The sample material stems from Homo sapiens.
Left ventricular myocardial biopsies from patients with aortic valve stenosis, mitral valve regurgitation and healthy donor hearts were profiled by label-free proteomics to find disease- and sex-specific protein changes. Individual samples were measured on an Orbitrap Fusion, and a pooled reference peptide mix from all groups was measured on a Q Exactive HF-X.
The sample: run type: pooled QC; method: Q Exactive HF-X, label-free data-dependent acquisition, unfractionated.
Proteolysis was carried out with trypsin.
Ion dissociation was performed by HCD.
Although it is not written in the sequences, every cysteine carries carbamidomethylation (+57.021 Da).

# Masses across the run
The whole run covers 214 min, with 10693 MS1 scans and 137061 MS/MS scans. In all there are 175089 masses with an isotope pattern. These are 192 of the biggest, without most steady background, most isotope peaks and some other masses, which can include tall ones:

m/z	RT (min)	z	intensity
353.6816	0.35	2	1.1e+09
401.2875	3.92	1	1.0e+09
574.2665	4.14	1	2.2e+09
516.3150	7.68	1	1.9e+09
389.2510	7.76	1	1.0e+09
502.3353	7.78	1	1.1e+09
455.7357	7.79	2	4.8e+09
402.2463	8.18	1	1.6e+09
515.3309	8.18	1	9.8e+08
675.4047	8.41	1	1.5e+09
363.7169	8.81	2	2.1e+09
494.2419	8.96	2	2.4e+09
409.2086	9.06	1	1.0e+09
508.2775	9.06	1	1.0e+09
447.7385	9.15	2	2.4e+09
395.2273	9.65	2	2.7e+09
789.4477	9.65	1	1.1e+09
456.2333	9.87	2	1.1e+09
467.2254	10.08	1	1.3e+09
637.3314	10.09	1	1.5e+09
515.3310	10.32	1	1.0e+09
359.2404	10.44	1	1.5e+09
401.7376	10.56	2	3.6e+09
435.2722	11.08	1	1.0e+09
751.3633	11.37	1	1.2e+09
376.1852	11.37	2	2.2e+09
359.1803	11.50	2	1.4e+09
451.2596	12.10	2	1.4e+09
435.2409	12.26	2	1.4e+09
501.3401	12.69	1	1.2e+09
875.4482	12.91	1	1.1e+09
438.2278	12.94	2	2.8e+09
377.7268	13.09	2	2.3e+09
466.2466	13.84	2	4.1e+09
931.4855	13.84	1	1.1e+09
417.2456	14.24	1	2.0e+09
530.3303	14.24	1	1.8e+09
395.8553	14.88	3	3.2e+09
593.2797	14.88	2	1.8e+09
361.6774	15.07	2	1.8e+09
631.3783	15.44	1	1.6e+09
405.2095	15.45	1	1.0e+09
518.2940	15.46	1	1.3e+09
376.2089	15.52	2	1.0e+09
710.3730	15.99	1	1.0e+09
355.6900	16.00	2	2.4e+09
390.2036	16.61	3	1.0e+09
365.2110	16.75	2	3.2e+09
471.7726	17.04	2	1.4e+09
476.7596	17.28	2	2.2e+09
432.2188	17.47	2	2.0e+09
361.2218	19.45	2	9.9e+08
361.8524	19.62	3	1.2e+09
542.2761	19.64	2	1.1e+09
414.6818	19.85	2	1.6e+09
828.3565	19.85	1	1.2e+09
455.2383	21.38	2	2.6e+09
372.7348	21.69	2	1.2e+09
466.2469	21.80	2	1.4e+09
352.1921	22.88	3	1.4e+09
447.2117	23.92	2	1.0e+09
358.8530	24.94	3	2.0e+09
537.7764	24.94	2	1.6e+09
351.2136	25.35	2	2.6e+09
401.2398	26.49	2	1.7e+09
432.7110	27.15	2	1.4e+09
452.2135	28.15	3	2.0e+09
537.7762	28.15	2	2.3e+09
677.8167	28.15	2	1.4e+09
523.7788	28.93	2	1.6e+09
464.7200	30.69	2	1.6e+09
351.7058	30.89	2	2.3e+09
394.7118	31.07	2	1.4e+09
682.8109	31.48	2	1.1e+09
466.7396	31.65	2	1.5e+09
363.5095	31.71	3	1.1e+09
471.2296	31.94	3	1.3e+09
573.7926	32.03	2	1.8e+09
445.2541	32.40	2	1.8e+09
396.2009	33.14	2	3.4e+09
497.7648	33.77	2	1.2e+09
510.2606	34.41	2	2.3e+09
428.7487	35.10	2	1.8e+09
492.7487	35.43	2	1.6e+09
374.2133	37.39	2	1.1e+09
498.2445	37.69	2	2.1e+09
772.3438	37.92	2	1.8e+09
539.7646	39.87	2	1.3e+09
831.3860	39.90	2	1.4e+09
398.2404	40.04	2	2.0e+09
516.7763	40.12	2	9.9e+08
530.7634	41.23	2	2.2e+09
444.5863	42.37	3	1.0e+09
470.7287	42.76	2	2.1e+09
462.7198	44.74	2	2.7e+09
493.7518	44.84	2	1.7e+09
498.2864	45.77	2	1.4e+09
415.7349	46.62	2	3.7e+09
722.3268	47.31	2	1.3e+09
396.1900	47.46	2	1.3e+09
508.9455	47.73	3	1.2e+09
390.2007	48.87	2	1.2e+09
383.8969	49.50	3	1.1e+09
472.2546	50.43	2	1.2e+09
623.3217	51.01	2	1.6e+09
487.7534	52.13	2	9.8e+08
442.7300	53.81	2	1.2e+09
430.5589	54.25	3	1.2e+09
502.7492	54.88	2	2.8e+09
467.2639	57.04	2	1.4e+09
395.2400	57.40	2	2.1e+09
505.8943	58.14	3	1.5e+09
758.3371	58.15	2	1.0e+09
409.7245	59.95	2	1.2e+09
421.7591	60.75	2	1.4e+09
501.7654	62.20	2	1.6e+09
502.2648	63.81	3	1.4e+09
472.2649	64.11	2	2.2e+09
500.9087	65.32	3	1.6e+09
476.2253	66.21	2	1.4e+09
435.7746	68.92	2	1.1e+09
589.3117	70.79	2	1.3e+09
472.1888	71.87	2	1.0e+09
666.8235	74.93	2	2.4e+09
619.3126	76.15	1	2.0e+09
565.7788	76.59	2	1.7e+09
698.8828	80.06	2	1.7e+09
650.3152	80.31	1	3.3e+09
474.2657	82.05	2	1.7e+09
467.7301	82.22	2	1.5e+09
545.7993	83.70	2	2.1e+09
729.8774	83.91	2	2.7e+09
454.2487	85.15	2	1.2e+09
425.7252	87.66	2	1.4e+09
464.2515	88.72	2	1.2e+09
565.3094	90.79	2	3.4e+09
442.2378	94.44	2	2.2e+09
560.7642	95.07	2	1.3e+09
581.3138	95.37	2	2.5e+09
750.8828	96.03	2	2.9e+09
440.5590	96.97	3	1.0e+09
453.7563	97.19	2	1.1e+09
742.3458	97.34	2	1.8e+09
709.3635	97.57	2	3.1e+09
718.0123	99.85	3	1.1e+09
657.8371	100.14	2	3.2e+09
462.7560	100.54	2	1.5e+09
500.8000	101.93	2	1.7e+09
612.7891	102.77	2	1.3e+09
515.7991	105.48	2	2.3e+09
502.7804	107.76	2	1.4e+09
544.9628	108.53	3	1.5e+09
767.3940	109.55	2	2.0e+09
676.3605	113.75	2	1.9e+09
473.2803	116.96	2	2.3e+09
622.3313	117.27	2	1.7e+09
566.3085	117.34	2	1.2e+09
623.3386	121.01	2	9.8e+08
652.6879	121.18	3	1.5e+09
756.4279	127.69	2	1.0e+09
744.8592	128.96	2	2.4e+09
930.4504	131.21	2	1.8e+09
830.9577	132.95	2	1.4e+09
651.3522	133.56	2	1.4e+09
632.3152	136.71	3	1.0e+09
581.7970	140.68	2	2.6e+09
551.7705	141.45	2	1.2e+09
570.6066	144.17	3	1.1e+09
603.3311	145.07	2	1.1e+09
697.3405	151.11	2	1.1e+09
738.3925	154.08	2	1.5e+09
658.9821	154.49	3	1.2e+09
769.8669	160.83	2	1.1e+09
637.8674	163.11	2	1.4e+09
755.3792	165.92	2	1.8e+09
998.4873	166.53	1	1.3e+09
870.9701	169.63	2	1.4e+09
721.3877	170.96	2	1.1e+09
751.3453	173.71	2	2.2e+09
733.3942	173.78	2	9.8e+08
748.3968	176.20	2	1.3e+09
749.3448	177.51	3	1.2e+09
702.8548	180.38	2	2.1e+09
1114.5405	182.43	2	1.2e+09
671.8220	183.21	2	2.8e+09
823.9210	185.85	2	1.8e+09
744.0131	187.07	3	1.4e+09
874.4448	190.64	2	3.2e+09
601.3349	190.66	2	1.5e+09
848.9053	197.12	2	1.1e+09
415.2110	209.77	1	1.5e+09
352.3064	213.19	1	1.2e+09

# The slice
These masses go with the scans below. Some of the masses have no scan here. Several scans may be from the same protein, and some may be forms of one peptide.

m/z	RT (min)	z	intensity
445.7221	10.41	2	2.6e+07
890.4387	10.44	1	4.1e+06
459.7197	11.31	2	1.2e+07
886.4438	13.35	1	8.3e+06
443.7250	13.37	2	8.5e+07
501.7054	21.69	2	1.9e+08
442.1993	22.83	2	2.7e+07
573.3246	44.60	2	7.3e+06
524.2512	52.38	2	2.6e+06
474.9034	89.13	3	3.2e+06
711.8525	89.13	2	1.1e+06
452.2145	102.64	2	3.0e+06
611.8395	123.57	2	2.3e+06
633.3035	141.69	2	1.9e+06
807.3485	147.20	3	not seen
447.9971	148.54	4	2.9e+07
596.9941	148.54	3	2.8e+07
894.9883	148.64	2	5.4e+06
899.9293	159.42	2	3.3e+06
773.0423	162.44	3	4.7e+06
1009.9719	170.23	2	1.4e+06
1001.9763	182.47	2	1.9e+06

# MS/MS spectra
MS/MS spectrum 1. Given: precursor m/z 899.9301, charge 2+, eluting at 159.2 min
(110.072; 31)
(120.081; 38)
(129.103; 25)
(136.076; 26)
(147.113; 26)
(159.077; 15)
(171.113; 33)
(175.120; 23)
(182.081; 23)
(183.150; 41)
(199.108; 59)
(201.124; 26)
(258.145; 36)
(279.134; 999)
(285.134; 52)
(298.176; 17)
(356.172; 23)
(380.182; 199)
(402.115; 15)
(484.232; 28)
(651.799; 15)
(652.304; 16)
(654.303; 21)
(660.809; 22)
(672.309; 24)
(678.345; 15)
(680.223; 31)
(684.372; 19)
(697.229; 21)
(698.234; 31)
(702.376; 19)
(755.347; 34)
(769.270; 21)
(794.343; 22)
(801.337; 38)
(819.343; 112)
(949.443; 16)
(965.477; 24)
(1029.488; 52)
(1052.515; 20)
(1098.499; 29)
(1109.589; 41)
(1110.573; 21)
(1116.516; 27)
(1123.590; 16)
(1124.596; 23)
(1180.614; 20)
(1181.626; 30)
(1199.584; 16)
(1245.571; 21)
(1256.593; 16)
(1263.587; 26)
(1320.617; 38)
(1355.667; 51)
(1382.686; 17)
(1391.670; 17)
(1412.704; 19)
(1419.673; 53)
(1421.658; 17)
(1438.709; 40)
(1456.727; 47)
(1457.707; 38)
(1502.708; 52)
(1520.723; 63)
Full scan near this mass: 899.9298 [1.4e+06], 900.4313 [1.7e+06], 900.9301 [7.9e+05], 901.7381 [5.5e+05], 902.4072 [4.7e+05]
Peaks accounted for: y(1) +Y = 182.081 | y(2) +P = 279.134 | y(3) +T = 380.182 | b(2) +FH = 285.134 | b(3) +A = 356.172 | b(5) +GA = 484.232 | b(7) +ST = 672.309 | b(8) +M[Oxidation] = 819.343 | b(10) +PL = 1029.488 | b(11) +S = 1116.516 | b(12) +F = 1263.587 | b(13) +G = 1320.617 | b(13)(2+) = 660.809 | b(14) +V = 1419.673 | b(15) +T = 1520.723 | b(7)-18 = 654.303 | b(8)-64 = 755.347 | b(8)-18 = 801.337 | b(11)-64 = 1052.515 | b(11)-18 = 1098.499 | b(12)-64 = 1199.584 | b(12)-18 = 1245.571 | b(13)-18(2+) = 651.799 | b(15)-64 = 1456.727 | b(15)-18 = 1502.708 | a(14) = 1391.670 | internal-AS = 159.077 | internal-TP-28 = 171.113 | internal-TP = 199.108 | internal-LS = 201.124 | internal-GVT = 258.145 | internal-PLS = 298.176 | immonium H = 110.072 | immonium F = 120.081 | immonium Y = 136.076 | b(13)-18(2+) 13C = 652.304
Peptide candidates:
1) FHAGASTM[Oxidation]PLSFGVTPY, probability 0.99
From: Myomesin-1 (MYOM1, P52179)

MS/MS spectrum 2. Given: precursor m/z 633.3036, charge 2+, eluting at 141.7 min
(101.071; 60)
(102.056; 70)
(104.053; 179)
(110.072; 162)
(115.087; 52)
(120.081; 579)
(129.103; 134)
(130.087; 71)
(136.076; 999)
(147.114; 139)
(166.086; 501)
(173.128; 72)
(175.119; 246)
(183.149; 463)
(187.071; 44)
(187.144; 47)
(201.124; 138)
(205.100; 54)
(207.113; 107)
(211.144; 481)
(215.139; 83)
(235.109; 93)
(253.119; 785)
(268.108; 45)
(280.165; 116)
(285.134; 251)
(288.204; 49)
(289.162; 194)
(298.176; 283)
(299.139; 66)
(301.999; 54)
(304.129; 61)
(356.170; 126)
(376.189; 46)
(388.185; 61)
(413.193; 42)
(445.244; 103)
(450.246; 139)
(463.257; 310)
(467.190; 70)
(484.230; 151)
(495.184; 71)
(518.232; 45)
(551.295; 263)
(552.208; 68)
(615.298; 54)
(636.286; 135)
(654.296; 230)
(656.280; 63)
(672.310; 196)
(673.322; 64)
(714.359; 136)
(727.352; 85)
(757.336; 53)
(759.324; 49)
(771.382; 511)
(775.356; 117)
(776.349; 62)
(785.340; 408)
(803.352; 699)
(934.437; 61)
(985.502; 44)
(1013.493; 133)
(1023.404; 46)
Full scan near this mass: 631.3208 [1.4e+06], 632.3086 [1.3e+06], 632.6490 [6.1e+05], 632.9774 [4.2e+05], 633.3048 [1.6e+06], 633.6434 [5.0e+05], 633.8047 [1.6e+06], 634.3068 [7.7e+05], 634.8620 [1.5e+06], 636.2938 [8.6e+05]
Compared with scan 1, this peptide measures about 533.25 Da lighter. Shared peaks include scan 1's b(2), b(3), b(5) and b(7).
Peaks accounted for: y(1) +F = 166.086 | y(2) +S = 253.119 | y(4) +PL = 463.257 | b(2) +FH = 285.134 | b(3) +A = 356.170 | b(4) +G = 413.193 | b(5) +A = 484.230 | b(7) +ST = 672.310 | b(8) +M = 803.352 | b(10) +PL = 1013.493 | y(2)-18 = 235.109 | y(4)-18 = 445.244 | b(7)-18 = 654.296 | b(8)-18 = 785.340 | a(8) = 775.356 | internal-LS-28 = 173.128 | internal-PL-28 = 183.149 | internal-LS = 201.124 | internal-PL = 211.144 | internal-PLS-18 = 280.165 | internal-PLS = 298.176 | immonium M = 104.053 | immonium H = 110.072 | immonium F = 120.081
Peptide candidates:
1) FHAGASTMPLSF, probability 0.99
From: Myomesin-1 (MYOM1, P52179)

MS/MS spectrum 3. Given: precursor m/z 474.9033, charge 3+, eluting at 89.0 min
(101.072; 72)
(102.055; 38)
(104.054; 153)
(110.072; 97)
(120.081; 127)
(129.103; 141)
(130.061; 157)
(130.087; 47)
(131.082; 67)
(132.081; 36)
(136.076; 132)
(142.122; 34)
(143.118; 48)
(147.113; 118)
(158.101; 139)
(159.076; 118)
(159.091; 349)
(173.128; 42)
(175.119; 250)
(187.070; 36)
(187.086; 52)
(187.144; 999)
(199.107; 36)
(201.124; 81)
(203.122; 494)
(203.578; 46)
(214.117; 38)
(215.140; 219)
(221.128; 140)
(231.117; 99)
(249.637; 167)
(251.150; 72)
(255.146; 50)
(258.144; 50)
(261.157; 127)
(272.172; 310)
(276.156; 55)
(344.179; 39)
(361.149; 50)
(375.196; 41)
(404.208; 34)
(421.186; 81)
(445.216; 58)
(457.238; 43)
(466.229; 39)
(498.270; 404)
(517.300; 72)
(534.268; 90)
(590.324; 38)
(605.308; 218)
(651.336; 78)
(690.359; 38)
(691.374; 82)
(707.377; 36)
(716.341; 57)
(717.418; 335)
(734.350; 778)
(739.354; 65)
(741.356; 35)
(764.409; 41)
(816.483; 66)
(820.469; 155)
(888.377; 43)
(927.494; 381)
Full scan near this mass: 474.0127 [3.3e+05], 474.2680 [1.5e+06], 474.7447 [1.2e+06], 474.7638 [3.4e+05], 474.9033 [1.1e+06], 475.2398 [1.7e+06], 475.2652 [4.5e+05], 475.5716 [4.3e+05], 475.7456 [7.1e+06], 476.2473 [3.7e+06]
Peaks accounted for: y(1) +R = 175.119 | y(2) +P = 272.172 | y(4) +PE = 498.270 | y(4)(2+) = 249.637 | b(2) +LH = 251.150 | b(7) = 739.354 | y(2)-17 = 255.146 | immonium E = 102.055 | immonium H = 110.072 | immonium W = 159.091
Peptide candidates:
1) LHCSIAGWPEPR, probability 0.99
From: Myomesin-1 (MYOM1, P52179)

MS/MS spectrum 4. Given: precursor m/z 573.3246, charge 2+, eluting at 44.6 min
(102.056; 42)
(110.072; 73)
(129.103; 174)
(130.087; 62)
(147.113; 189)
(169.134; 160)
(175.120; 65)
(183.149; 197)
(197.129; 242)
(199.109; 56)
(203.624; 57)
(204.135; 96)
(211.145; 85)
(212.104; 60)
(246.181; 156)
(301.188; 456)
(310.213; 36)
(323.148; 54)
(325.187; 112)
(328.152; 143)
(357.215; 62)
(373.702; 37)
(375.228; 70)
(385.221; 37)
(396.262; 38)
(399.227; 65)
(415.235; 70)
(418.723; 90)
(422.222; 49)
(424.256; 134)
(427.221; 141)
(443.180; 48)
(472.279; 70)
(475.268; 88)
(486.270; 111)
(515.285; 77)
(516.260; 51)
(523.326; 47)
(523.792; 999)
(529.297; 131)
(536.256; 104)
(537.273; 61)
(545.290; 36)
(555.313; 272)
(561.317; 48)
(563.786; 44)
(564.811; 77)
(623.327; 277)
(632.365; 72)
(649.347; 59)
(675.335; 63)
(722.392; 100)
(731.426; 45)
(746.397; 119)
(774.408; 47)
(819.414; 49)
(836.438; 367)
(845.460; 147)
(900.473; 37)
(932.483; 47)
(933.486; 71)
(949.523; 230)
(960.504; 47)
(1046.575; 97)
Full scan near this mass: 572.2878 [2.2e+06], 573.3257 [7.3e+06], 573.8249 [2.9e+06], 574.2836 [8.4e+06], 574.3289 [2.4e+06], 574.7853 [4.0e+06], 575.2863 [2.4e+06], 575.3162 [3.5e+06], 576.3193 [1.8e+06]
Peaks accounted for: y(1) +K = 147.113 | y(2) +G = 204.135 | y(3) +P = 301.188 | y(4) +N = 415.235 | y(5) +A = 486.270 | y(6) +H = 623.327 | y(7) +V = 722.392 | y(8) +N = 836.438 | y(8)(2+) = 418.723 | y(9) +I = 949.523 | y(9)(2+) = 475.268 | y(10) +P = 1046.575 | y(10)(2+) = 523.792 | b(2) +VP = 197.129 | b(3) +I = 310.213 | b(4) +N = 424.256 | b(5) +V = 523.326 | b(7) +HA = 731.426 | b(8) +N = 845.460 | y(1)-18 = 129.103 | y(1)-17 = 130.087 | y(8)-17 = 819.414 | a(2) = 169.134 | a(4) = 396.262 | precursor-17(2+) = 564.811 | internal-PI-28 = 183.149 | internal-PI = 211.145 | internal-NP = 212.104 | internal-HAN = 323.148 | internal-PIN = 325.187 | internal-PINVH = 561.317 | immonium H = 110.072
Peptide candidates:
1) VPINVHANPGK, probability 0.99
From: Myomesin-1 (MYOM1, P52179)

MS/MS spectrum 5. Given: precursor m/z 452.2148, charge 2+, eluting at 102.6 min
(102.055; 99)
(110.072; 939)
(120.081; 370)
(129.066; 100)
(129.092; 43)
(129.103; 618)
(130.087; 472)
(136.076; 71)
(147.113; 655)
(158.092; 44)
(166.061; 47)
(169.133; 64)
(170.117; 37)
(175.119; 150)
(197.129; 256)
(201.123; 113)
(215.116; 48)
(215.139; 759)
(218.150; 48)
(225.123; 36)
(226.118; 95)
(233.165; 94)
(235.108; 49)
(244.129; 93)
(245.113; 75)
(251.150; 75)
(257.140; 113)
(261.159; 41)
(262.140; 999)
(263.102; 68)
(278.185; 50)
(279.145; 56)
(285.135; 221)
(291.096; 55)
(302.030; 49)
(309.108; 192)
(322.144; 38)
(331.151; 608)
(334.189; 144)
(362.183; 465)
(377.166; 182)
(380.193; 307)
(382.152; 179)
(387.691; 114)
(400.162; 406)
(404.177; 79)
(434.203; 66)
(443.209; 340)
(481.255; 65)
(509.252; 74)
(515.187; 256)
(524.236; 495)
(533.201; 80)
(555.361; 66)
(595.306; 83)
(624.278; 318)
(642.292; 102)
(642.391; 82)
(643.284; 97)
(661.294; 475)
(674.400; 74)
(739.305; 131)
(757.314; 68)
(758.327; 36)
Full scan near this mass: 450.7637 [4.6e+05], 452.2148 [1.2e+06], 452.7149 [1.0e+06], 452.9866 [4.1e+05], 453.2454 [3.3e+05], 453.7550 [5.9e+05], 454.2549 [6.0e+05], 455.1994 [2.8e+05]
Peaks accounted for: y(1) +K = 147.113 | y(2) +D = 262.140 | y(3) +D = 377.166 | y(4) +F = 524.236 | y(5) +H = 661.294 | y(5)(2+) = 331.151 | y(6)(2+) +I = 387.691 | b(3) +EIH = 380.193 | b(5) +FD = 642.292 | b(6) +D = 757.314 | y(1)-18 = 129.103 | y(1)-17 = 130.087 | y(2)-18 = 244.129 | y(2)-17 = 245.113 | y(5)-18 = 643.284 | y(5)-18(2+) = 322.144 | b(2)-18 = 225.123 | b(3)-18 = 362.183 | b(4)-18 = 509.252 | b(5)-18 = 624.278 | b(6)-18 = 739.305 | a(1) = 102.055 | a(2) = 215.139 | precursor-18(2+) = 443.209 | internal-FD-28 = 235.108 | internal-IH = 251.150 | internal-HF-28 = 257.140 | internal-FD = 263.102 | internal-HF = 285.135 | internal-HFD = 400.162 | internal-HFDD = 515.187 | immonium H = 110.072 | immonium F = 120.081
Peptide candidates:
1) EIHFDDK, probability 0.99
From: Myomesin-1 (MYOM1, P52179)

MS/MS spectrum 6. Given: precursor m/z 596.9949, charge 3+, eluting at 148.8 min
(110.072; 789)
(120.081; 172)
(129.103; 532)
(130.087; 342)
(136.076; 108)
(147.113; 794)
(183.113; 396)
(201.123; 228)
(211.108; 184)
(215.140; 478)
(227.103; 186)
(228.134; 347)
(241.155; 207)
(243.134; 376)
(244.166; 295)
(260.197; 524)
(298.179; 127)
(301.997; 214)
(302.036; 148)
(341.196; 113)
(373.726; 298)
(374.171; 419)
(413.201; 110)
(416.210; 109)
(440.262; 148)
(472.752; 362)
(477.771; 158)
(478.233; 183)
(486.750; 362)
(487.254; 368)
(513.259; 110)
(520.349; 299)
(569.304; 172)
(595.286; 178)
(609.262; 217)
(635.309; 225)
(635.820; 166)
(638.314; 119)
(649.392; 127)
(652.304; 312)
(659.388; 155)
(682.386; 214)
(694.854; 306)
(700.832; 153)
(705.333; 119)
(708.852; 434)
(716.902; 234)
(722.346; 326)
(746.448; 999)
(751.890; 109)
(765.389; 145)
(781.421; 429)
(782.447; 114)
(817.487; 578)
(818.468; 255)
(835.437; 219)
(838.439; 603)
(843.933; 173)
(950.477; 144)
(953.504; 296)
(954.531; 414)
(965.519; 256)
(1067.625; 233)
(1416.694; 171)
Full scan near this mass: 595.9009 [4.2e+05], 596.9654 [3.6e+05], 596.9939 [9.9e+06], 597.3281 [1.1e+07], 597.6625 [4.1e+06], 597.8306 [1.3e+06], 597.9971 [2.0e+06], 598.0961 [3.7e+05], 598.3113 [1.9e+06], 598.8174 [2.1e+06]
Peaks accounted for: y(1) +K = 147.113 | y(2) +I = 260.197 | y(4) +FI = 520.349 | y(5) +E = 649.392 | y(6) +P = 746.448 | y(6)(2+) = 373.726 | y(7) +A = 817.487 | y(8) +H = 954.531 | y(8)(2+) = 477.771 | y(9) +L = 1067.625 | y(11)(2+) +HL = 659.388 | y(12)(2+) +D = 716.902 | y(13)(2+) +E = 781.421 | y(14)(2+) +N = 838.439 | b(2) +LN = 228.134 | b(5) +EDH = 609.262 | b(6) +L = 722.346 | b(7) +L = 835.437 | b(8)(2+) +H = 486.750 | b(11)(2+) +APE = 635.309 | b(12) +F = 1416.694 | b(12)(2+) = 708.852 | b(13)(2+) +I = 765.389 | y(1)-18 = 129.103 | y(1)-17 = 130.087 | b(2)-17 = 211.108 | b(8)-17(2+) = 478.233 | b(9)-18(2+) = 513.259 | internal-PE = 227.103 | internal-PEF = 374.171 | internal-PEFI = 487.254 | immonium H = 110.072 | immonium F = 120.081
Peptide candidates:
1) LNEDHLLHAPEFIIK, probability 0.99
From: Myomesin-1 (MYOM1, P52179)

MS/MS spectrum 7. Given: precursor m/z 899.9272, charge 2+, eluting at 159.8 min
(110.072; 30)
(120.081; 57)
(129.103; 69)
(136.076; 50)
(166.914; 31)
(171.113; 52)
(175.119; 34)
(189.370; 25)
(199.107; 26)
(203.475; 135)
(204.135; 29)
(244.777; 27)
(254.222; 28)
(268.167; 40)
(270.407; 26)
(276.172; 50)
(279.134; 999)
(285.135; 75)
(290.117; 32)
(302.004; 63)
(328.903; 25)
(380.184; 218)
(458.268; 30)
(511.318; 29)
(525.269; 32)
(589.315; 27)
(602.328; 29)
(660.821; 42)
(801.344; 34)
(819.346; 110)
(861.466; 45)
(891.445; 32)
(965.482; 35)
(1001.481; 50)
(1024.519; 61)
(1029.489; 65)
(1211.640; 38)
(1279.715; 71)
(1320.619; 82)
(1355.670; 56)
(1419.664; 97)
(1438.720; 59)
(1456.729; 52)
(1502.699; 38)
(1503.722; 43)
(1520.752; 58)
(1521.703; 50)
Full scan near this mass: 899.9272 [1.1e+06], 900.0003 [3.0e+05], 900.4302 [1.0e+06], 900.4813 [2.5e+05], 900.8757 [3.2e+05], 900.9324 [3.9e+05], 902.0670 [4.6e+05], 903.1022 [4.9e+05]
Same precursor as scan 1. Shared peaks include that scan's b(2), b(8), b(10), b(13), b(14), y(2) and y(3).
Peaks accounted for: y(2) +PY = 279.134 | y(3) +T = 380.184 | b(2) +FH = 285.135 | b(8) = 819.346 | b(10) +PL = 1029.489 | b(13) +SFG = 1320.619 | b(14) +V = 1419.664 | b(8)-18 = 801.344 | b(10)-64 = 965.482 | b(14)-64 = 1355.670 | b(15)-64 = 1456.729 | b(15)-18 = 1502.699 | internal-TP-28 = 171.113 | internal-TP = 199.107 | immonium H = 110.072 | immonium F = 120.081 | immonium Y = 136.076
Peptide candidates:
1) FHAGASTM[Oxidation]PLSFGVTPY, probability 0.85
2) none of these, probability 0.15
From: Myomesin-1 (MYOM1, P52179)

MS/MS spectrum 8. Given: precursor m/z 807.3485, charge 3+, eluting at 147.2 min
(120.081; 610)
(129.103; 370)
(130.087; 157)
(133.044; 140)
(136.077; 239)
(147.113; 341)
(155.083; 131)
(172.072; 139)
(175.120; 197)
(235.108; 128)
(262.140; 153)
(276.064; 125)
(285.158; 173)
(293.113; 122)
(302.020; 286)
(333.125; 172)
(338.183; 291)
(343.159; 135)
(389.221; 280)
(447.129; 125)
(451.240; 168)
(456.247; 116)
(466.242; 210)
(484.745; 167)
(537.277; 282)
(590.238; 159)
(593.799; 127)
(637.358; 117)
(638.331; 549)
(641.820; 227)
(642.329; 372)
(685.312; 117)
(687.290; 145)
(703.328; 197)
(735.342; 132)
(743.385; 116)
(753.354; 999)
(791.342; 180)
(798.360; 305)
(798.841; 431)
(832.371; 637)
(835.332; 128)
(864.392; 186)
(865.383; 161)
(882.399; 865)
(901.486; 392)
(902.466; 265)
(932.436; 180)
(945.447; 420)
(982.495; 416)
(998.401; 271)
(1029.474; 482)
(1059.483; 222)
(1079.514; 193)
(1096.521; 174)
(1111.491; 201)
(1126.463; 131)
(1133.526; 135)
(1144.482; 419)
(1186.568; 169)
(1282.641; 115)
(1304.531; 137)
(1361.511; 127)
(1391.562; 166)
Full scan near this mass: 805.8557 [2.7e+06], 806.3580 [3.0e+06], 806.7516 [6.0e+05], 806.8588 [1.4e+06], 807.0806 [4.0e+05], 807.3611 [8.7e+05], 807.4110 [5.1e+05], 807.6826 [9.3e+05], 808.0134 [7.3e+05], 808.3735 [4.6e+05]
Peaks accounted for: y(1) +R = 175.120 | y(2) +Y = 338.183 | y(3) +Q = 466.242 | y(4) +A = 537.277 | y(5) +T = 638.331 | y(6) +D = 753.354 | y(7) +E = 882.399 | y(8) +F = 1029.474 | y(9) +D = 1144.482 | y(10) +C = 1304.531 | b(5) = 590.238 | b(6) +L = 703.328 | b(7) +E = 832.371 | b(8) +I = 945.447 | b(9) +N = 1059.483 | b(12) +GCD = 1391.562 | y(6)-18 = 735.342 | y(7)-18 = 864.392 | y(7)-17 = 865.383 | y(9)-18 = 1126.463 | b(6)-18 = 685.312 | b(6)-18(2+) = 343.159 | b(12)-18(2+) = 687.290 | internal-NG = 172.072 | internal-CD = 276.064 | internal-ING = 285.158 | internal-NGCD = 447.129 | immonium F = 120.081 | immonium C(cam) = 133.044 | immonium Y = 136.077
Peptide candidates:
1) YGMHTLEINGCDFEDTAQYR, probability 0.99
From: Myomesin-1 (MYOM1, P52179)

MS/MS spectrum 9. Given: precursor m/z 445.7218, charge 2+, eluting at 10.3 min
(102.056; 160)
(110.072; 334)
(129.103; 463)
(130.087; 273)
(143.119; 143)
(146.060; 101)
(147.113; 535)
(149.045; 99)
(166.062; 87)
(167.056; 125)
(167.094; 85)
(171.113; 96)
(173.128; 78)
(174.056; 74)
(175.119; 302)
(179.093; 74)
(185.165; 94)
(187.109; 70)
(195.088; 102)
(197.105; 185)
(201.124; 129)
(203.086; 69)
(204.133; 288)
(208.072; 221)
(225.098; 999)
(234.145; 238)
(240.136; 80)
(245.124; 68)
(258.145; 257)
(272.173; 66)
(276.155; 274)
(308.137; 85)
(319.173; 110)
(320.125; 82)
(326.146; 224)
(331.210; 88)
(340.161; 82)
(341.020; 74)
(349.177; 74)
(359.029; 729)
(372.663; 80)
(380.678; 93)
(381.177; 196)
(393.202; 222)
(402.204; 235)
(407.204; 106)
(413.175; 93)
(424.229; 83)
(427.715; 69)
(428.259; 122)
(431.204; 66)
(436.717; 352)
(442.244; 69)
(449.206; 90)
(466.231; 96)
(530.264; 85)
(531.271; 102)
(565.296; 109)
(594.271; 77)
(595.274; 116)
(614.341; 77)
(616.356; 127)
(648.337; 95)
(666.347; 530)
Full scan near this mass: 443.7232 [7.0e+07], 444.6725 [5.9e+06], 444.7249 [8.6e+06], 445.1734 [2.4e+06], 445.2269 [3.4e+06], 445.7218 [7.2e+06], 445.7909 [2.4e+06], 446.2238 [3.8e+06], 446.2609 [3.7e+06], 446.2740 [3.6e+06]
Peaks accounted for: y(1) +K = 147.113 | y(2) +E = 276.155 | y(3) +W[Trp->Kynurenin] = 466.231 | y(4) +V = 565.296 | y(5) +T = 666.347 | y(6)(2+) +H = 402.204 | b(2) +SH = 225.098 | b(3) +T = 326.146 | b(6)(2+) +VW[Trp->Kynurenin]E = 372.663 | y(1)-18 = 129.103 | y(1)-17 = 130.087 | y(2)-18 = 258.145 | y(3)-17 = 449.206 | y(5)-18 = 648.337 | y(6)-18(2+) = 393.202 | b(3)-18 = 308.137 | b(4)-18 = 407.204 | a(2) = 197.105 | precursor-18(2+) = 436.717 | internal-TV-28 = 173.128 | internal-TV = 201.124 | internal-W[Trp->Kynurenin]E = 320.125 | immonium E = 102.056 | immonium H = 110.072
Peptide candidates:
1) SHTVW[Trp->Kynurenin]EK, probability 0.90
From: Myomesin-1 (MYOM1, P52179)

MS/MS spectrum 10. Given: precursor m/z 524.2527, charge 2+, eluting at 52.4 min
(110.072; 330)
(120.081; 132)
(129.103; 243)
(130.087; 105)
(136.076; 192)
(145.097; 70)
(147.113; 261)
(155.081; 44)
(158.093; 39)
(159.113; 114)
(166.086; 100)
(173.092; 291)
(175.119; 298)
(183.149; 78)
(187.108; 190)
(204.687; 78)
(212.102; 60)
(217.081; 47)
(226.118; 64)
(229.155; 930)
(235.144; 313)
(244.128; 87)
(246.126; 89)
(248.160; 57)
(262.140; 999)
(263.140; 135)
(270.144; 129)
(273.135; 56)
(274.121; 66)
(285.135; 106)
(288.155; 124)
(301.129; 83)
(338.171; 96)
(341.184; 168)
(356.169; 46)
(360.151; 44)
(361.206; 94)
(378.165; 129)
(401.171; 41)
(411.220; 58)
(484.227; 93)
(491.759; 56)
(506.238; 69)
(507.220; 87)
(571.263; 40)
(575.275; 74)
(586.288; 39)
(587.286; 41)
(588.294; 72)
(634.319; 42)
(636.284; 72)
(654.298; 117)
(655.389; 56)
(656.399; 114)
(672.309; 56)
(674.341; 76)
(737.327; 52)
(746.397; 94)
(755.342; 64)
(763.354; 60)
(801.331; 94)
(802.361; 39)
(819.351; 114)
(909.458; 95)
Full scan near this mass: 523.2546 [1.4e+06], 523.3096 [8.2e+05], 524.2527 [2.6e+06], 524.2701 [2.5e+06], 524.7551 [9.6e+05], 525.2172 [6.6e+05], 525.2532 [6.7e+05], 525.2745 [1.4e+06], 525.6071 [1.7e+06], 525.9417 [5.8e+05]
Compared with scan 1, this peptide measures about 751.35 Da lighter. Recurring here: that scan's b(2), b(3), b(5), b(7) and b(8).
Peaks accounted for: y(2) +PL = 229.155 | y(8) = 763.354 | b(2) +FH = 285.135 | b(3) +A = 356.169 | b(5) +GA = 484.227 | b(6) +S = 571.263 | b(7) +T = 672.309 | b(8) +M[Oxidation] = 819.351 | b(7)-18 = 654.298 | b(8)-64 = 755.342 | b(8)-18 = 801.331 | b(8)-18(2+) = 401.171 | immonium H = 110.072 | immonium F = 120.081
Peptide candidates:
1) FHAGASTM[Oxidation]PL, probability 0.99
From: Myomesin-1 (MYOM1, P52179)

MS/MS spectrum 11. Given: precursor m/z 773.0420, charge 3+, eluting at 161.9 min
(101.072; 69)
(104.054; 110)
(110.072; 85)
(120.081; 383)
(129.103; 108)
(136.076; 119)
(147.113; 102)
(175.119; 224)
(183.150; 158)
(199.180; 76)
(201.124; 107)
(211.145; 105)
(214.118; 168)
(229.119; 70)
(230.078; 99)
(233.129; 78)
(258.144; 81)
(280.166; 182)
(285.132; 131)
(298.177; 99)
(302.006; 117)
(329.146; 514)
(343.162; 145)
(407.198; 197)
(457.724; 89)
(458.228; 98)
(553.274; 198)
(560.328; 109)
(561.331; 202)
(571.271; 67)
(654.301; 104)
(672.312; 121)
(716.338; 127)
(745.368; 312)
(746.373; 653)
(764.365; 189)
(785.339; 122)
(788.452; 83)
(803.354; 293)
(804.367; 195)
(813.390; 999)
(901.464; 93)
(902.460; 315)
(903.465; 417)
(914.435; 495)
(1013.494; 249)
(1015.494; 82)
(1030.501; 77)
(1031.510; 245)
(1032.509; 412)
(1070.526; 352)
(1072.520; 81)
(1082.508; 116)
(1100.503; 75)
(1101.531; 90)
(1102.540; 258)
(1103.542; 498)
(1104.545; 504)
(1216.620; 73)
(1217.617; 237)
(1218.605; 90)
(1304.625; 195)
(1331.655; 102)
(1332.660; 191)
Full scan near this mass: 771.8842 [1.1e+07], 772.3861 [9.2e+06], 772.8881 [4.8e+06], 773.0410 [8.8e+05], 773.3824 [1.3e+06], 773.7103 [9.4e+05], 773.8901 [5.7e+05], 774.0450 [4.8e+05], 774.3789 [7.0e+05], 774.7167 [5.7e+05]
Relative to scan 2, this peptide measures about 1051.51 Da heavier. Recurring here: that scan's b(2), b(7), b(8) and b(10). Shifted by that mass: that scan's y(1) to 1217.617 (y(11) here).
Peaks accounted for: y(1) +R = 175.119 | y(5) = 553.274 | y(6) +Y = 716.338 | y(7) +P = 813.390 | y(7)(2+) = 407.198 | y(8) +T = 914.435 | y(8)(2+) = 457.724 | y(10) +GV = 1070.526 | y(11) +F = 1217.617 | b(2) +FH = 285.132 | b(6) = 571.271 | b(7) +T = 672.312 | b(8) +M = 803.354 | b(10) +PL = 1013.494 | b(11) +S = 1100.503 | b(13) +FG = 1304.625 | b(7)-18 = 654.301 | b(8)-18 = 785.339 | b(11)-18 = 1082.508 | a(11) = 1072.520 | internal-GVT = 258.144 | internal-PLS-18 = 280.166 | internal-PLS = 298.177 | immonium M = 104.054 | immonium H = 110.072 | immonium F = 120.081 | immonium Y = 136.076 | y(8)(2+) 13C = 458.228
Peptide candidates:
1) FHAGASTMPLSFGVTPYGYASR, probability 0.99
From: Myomesin-1 (MYOM1, P52179)
Probable second peptide in the scan: VNDLAEGVPYYFR, 2+, precursor 771.89. Ions: b(2) = 214.118 | b(3) = 329.146 | y(5) = 745.368 | y(7) = 901.464 | y(8) = 1030.501

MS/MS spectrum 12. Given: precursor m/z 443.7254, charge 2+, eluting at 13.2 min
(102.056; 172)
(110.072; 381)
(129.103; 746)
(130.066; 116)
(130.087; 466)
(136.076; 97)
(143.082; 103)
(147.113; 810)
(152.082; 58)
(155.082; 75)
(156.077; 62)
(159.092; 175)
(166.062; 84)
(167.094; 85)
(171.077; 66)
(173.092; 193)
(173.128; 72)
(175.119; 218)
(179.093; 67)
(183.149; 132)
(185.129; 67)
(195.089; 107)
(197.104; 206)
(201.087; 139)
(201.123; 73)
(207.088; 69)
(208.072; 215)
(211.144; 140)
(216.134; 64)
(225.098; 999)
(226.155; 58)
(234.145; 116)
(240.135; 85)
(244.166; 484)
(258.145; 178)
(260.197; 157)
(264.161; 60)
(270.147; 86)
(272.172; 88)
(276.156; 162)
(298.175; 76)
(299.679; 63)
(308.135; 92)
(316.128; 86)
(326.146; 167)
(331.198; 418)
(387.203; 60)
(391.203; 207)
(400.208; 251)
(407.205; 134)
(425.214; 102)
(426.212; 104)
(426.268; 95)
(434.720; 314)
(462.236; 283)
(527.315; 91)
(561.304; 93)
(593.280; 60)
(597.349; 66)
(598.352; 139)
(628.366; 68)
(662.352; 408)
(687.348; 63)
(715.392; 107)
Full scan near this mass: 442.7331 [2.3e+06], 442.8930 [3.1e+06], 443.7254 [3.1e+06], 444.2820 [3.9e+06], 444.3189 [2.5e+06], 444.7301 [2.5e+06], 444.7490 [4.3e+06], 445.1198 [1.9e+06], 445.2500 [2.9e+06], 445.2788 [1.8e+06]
Compared with scan 9, the neutral mass is about 3.99 Da lighter. Recurring here: that scan's b(2), b(3), y(1) and y(2). Shifted by that mass, divided by the ion's charge: scan 9's y(3) to 462.236, y(4) to 561.304, y(5) to 662.352, y(6)(2+) to 400.208.
Peaks accounted for: y(1) +K = 147.113 | y(2) +E = 276.156 | y(3) +W = 462.236 | y(4) +V = 561.304 | y(5) +T = 662.352 | y(6)(2+) +H = 400.208 | b(2) +SH = 225.098 | b(3) +T = 326.146 | b(4) +V = 425.214 | y(1)-18 = 129.103 | y(1)-17 = 130.087 | y(2)-18 = 258.145 | y(6)-18(2+) = 391.203 | b(2)-18 = 207.088 | b(3)-18 = 308.135 | b(4)-18 = 407.205 | b(5)-18 = 593.280 | a(2) = 197.104 | precursor-18(2+) = 434.720 | internal-TV-28 = 173.128 | internal-TV = 201.123 | internal-WE = 316.128 | internal-TVW = 387.203 | immonium E = 102.056 | immonium H = 110.072 | immonium W = 159.092
Peptide candidates:
1) SHTVWEK, probability 0.99
From: Myomesin-1 (MYOM1, P52179)

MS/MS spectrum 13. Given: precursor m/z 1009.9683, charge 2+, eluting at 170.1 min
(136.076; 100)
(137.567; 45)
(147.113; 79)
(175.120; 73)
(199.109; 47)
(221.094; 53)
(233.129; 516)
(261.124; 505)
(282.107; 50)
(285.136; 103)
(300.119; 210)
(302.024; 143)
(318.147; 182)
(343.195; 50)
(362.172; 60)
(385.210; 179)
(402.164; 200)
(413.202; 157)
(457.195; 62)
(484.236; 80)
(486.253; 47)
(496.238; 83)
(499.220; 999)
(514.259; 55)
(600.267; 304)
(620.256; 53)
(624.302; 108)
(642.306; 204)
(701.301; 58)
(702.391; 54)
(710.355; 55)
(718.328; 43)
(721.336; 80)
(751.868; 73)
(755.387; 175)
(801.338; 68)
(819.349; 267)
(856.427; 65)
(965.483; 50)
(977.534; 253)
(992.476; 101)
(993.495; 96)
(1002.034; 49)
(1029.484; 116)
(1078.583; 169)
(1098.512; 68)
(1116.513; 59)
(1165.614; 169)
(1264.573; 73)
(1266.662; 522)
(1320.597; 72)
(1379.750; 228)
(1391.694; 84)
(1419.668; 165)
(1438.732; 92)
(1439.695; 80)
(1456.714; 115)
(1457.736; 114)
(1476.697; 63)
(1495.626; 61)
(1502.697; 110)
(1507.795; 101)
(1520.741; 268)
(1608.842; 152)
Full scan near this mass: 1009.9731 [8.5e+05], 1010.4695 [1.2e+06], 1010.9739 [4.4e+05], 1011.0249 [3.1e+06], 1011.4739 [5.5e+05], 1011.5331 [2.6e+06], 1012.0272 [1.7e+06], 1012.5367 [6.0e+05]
Against scan 1, this peptide measures about 220.08 Da heavier. Shared peaks include that scan's b(2), b(5), b(8), b(10), b(11), b(13), b(14) and b(15). Moved by the same mass: scan 1's y(1) to 402.164 (y(3) here), y(2) to 499.220 (y(4) here), y(3) to 600.267 (y(5) here).
Peaks accounted for: y(3) +YGY = 402.164 | y(4) +P = 499.220 | y(5) +T = 600.267 | b(2) +FH = 285.136 | b(5) +AGA = 484.236 | b(8) +STM[Oxidation] = 819.349 | b(10) +PL = 1029.484 | b(11) +S = 1116.513 | b(13) +FG = 1320.597 | b(14) +V = 1419.668 | b(15) +T = 1520.741 | y(2)-18 = 221.094 | b(8)-18 = 801.338 | b(10)-64 = 965.483 | b(11)-18 = 1098.512 | b(15)-18 = 1502.697 | b(15)-18(2+) = 751.868 | internal-PYG = 318.147 | internal-TPY = 362.172 | immonium Y = 136.076
Peptide candidates:
1) FHAGASTM[Oxidation]PLSFGVTPYGY, probability 0.99
From: Myomesin-1 (MYOM1, P52179)

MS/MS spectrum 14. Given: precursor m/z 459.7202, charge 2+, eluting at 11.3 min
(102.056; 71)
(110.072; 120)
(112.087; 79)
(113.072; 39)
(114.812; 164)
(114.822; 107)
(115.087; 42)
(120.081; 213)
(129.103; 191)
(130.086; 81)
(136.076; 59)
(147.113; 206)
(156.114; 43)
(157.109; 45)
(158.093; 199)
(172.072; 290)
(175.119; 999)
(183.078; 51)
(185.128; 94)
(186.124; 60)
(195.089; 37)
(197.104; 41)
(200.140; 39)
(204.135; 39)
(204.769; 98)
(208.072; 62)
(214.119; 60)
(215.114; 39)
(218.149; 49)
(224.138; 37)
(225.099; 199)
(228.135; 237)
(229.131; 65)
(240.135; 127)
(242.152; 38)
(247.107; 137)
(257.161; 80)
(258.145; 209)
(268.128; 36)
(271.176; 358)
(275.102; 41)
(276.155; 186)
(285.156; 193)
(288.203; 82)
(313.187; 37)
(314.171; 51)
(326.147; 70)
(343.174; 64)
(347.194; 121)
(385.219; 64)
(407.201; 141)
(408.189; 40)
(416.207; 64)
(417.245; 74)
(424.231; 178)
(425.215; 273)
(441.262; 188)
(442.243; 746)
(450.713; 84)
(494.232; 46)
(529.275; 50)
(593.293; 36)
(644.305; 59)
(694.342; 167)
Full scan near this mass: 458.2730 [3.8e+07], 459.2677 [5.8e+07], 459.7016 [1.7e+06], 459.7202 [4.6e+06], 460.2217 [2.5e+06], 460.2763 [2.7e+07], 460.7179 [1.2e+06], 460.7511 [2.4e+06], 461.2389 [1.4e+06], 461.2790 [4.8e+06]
Relative to scan 12, this peptide measures about 31.99 Da heavier. Shared peaks include that scan's b(2), b(3), b(4), y(1) and y(2). Shifted by that mass, divided by the ion's charge: scan 12's y(4) to 593.293, y(5) to 694.342, y(6)(2+) to 416.207.
Peaks accounted for: y(1) +K = 147.113 | y(2) +E = 276.155 | y(4) +VW[Dioxidation] = 593.293 | y(5) +T = 694.342 | y(6)(2+) +H = 416.207 | b(2) +SH = 225.099 | b(3) +T = 326.147 | b(4) +V = 425.215 | y(1)-18 = 129.103 | y(1)-17 = 130.086 | y(2)-18 = 258.145 | b(4)-18 = 407.201 | a(2) = 197.104 | precursor-18(2+) = 450.713 | immonium E = 102.056 | immonium H = 110.072
Peptide candidates:
1) SHTVW[Dioxidation]EK, probability 0.90
From: Myomesin-1 (MYOM1, P52179)

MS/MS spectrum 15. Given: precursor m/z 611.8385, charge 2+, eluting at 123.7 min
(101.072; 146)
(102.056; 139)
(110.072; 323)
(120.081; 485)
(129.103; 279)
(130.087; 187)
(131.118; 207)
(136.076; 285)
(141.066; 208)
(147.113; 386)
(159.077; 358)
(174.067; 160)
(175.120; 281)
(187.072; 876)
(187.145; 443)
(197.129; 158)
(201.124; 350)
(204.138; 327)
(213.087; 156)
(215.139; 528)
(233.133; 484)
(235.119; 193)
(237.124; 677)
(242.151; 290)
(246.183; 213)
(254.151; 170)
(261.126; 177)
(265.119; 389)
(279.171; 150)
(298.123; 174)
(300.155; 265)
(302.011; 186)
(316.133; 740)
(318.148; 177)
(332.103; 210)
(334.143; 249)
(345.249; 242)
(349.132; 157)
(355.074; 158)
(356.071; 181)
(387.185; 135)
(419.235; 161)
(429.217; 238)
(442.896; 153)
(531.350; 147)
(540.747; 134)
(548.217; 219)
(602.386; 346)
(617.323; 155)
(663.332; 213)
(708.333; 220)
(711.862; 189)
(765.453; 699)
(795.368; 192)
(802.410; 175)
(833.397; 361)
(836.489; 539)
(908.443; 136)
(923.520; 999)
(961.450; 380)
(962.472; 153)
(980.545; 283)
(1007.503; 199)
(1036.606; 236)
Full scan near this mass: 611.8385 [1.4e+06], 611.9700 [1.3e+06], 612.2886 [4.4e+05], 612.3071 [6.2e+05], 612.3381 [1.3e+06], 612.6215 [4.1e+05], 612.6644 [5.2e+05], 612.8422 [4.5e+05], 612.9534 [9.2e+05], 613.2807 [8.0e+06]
Peaks accounted for: y(1) +K = 147.113 | y(2) +V = 246.183 | y(3) +V = 345.249 | y(5) +SV = 531.350 | y(6) +A = 602.386 | y(7) +Y = 765.453 | y(8) +A = 836.489 | y(9) +S = 923.520 | y(10) +L = 1036.606 | b(2) +GE = 187.072 | b(3) +L = 300.155 | b(4) +S = 387.185 | y(1)-18 = 129.103 | y(1)-17 = 130.087 | a(2) = 159.077 | immonium E = 102.056 | immonium Y = 136.076
Peptide candidates:
1) GELSAYASVVVK, probability 0.99
From: Myomesin-1 (MYOM1, P52179)

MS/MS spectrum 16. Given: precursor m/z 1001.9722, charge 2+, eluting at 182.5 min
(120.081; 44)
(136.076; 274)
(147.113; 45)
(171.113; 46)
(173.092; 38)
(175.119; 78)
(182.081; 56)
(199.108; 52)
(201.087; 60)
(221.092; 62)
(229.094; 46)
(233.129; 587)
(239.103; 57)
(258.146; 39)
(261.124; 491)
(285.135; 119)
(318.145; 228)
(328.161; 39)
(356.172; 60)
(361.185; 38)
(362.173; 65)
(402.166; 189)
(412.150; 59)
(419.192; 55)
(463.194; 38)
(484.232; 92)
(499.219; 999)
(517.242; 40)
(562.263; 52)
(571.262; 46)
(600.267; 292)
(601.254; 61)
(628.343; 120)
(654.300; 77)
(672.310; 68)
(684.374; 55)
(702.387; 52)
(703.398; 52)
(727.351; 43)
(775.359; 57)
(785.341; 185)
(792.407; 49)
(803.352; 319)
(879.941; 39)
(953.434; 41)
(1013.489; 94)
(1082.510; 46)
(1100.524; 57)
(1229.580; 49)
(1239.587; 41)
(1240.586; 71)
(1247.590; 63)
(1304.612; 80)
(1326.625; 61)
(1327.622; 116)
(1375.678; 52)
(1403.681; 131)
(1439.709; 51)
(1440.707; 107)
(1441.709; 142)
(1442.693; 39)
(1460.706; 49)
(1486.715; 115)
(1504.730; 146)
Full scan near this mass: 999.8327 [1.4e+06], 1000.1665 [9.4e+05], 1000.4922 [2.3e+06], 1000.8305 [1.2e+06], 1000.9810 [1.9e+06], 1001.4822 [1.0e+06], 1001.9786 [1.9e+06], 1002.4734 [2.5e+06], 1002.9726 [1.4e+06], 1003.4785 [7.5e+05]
Against scan 13, this peptide measures about 15.99 Da lighter. Recurring here: scan 13's b(2), b(5), y(3), y(4) and y(5). Shifted by that mass: that scan's b(8) to 803.352, b(10) to 1013.489, b(11) to 1100.524, b(13) to 1304.612, b(14) to 1403.681.
Peaks accounted for: y(1) +Y = 182.081 | y(2) +G = 239.103 | y(3) +Y = 402.166 | y(4) +P = 499.219 | y(5) +T = 600.267 | b(2) +FH = 285.135 | b(3) +A = 356.172 | b(5) +GA = 484.232 | b(6) +S = 571.262 | b(7) +T = 672.310 | b(8) +M = 803.352 | b(10) +PL = 1013.489 | b(11) +S = 1100.524 | b(12) +F = 1247.590 | b(13) +G = 1304.612 | b(14) +V = 1403.681 | b(15) +T = 1504.730 | y(2)-18 = 221.092 | b(7)-18 = 654.300 | b(8)-18 = 785.341 | b(11)-18 = 1082.510 | b(12)-18 = 1229.580 | b(15)-18 = 1486.715 | a(8) = 775.359 | a(14) = 1375.678 | internal-TP-28 = 171.113 | internal-TP = 199.108 | internal-PY-28 = 233.129 | internal-GVT = 258.146 | internal-PY = 261.124 | internal-PYG = 318.145 | internal-TPY = 362.173 | internal-TPYG = 419.192 | immonium F = 120.081 | immonium Y = 136.076
Peptide candidates:
1) FHAGASTMPLSFGVTPYGY, probability 0.99
From: Myomesin-1 (MYOM1, P52179)

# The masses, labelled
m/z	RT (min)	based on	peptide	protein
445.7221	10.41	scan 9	SHTVW[Trp->Kynurenin]EK	MYOM1
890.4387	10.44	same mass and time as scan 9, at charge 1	SHTVW[Trp->Kynurenin]EK	MYOM1
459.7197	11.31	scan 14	SHTVW[Dioxidation]EK	MYOM1
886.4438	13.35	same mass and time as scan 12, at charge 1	SHTVWEK	MYOM1
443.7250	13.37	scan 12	SHTVWEK	MYOM1
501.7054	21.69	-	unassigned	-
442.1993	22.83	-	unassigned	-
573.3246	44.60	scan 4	VPINVHANPGK	MYOM1
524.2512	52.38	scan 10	FHAGASTM[Oxidation]PL	MYOM1
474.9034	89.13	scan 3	LHCSIAGWPEPR	MYOM1
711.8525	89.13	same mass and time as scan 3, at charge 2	LHCSIAGWPEPR	MYOM1
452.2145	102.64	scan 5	EIHFDDK	MYOM1
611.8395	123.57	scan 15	GELSAYASVVVK	MYOM1
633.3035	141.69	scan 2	FHAGASTMPLSF	MYOM1
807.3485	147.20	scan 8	YGMHTLEINGCDFEDTAQYR	MYOM1
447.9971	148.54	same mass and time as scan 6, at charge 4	LNEDHLLHAPEFIIK	MYOM1
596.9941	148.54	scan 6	LNEDHLLHAPEFIIK	MYOM1
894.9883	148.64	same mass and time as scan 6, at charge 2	LNEDHLLHAPEFIIK	MYOM1
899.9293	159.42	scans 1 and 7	FHAGASTM[Oxidation]PLSFGVTPY	MYOM1
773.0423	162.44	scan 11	FHAGASTMPLSFGVTPYGYASR	MYOM1
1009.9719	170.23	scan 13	FHAGASTM[Oxidation]PLSFGVTPYGY	MYOM1
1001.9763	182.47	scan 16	FHAGASTMPLSFGVTPYGY	MYOM1

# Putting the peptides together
- Scans 1, 2, 3, 4, 5, 6, 7, 8, 9, 10, 11, 12, 13, 14, 15 and 16: 12 peptides of Myomesin-1 (MYOM1, P52179). These scans cover residues 268-282, 285-291, 296-307, 315-325, 332-351, 359-370, 381-402 and 404-410 of its 1685 residues.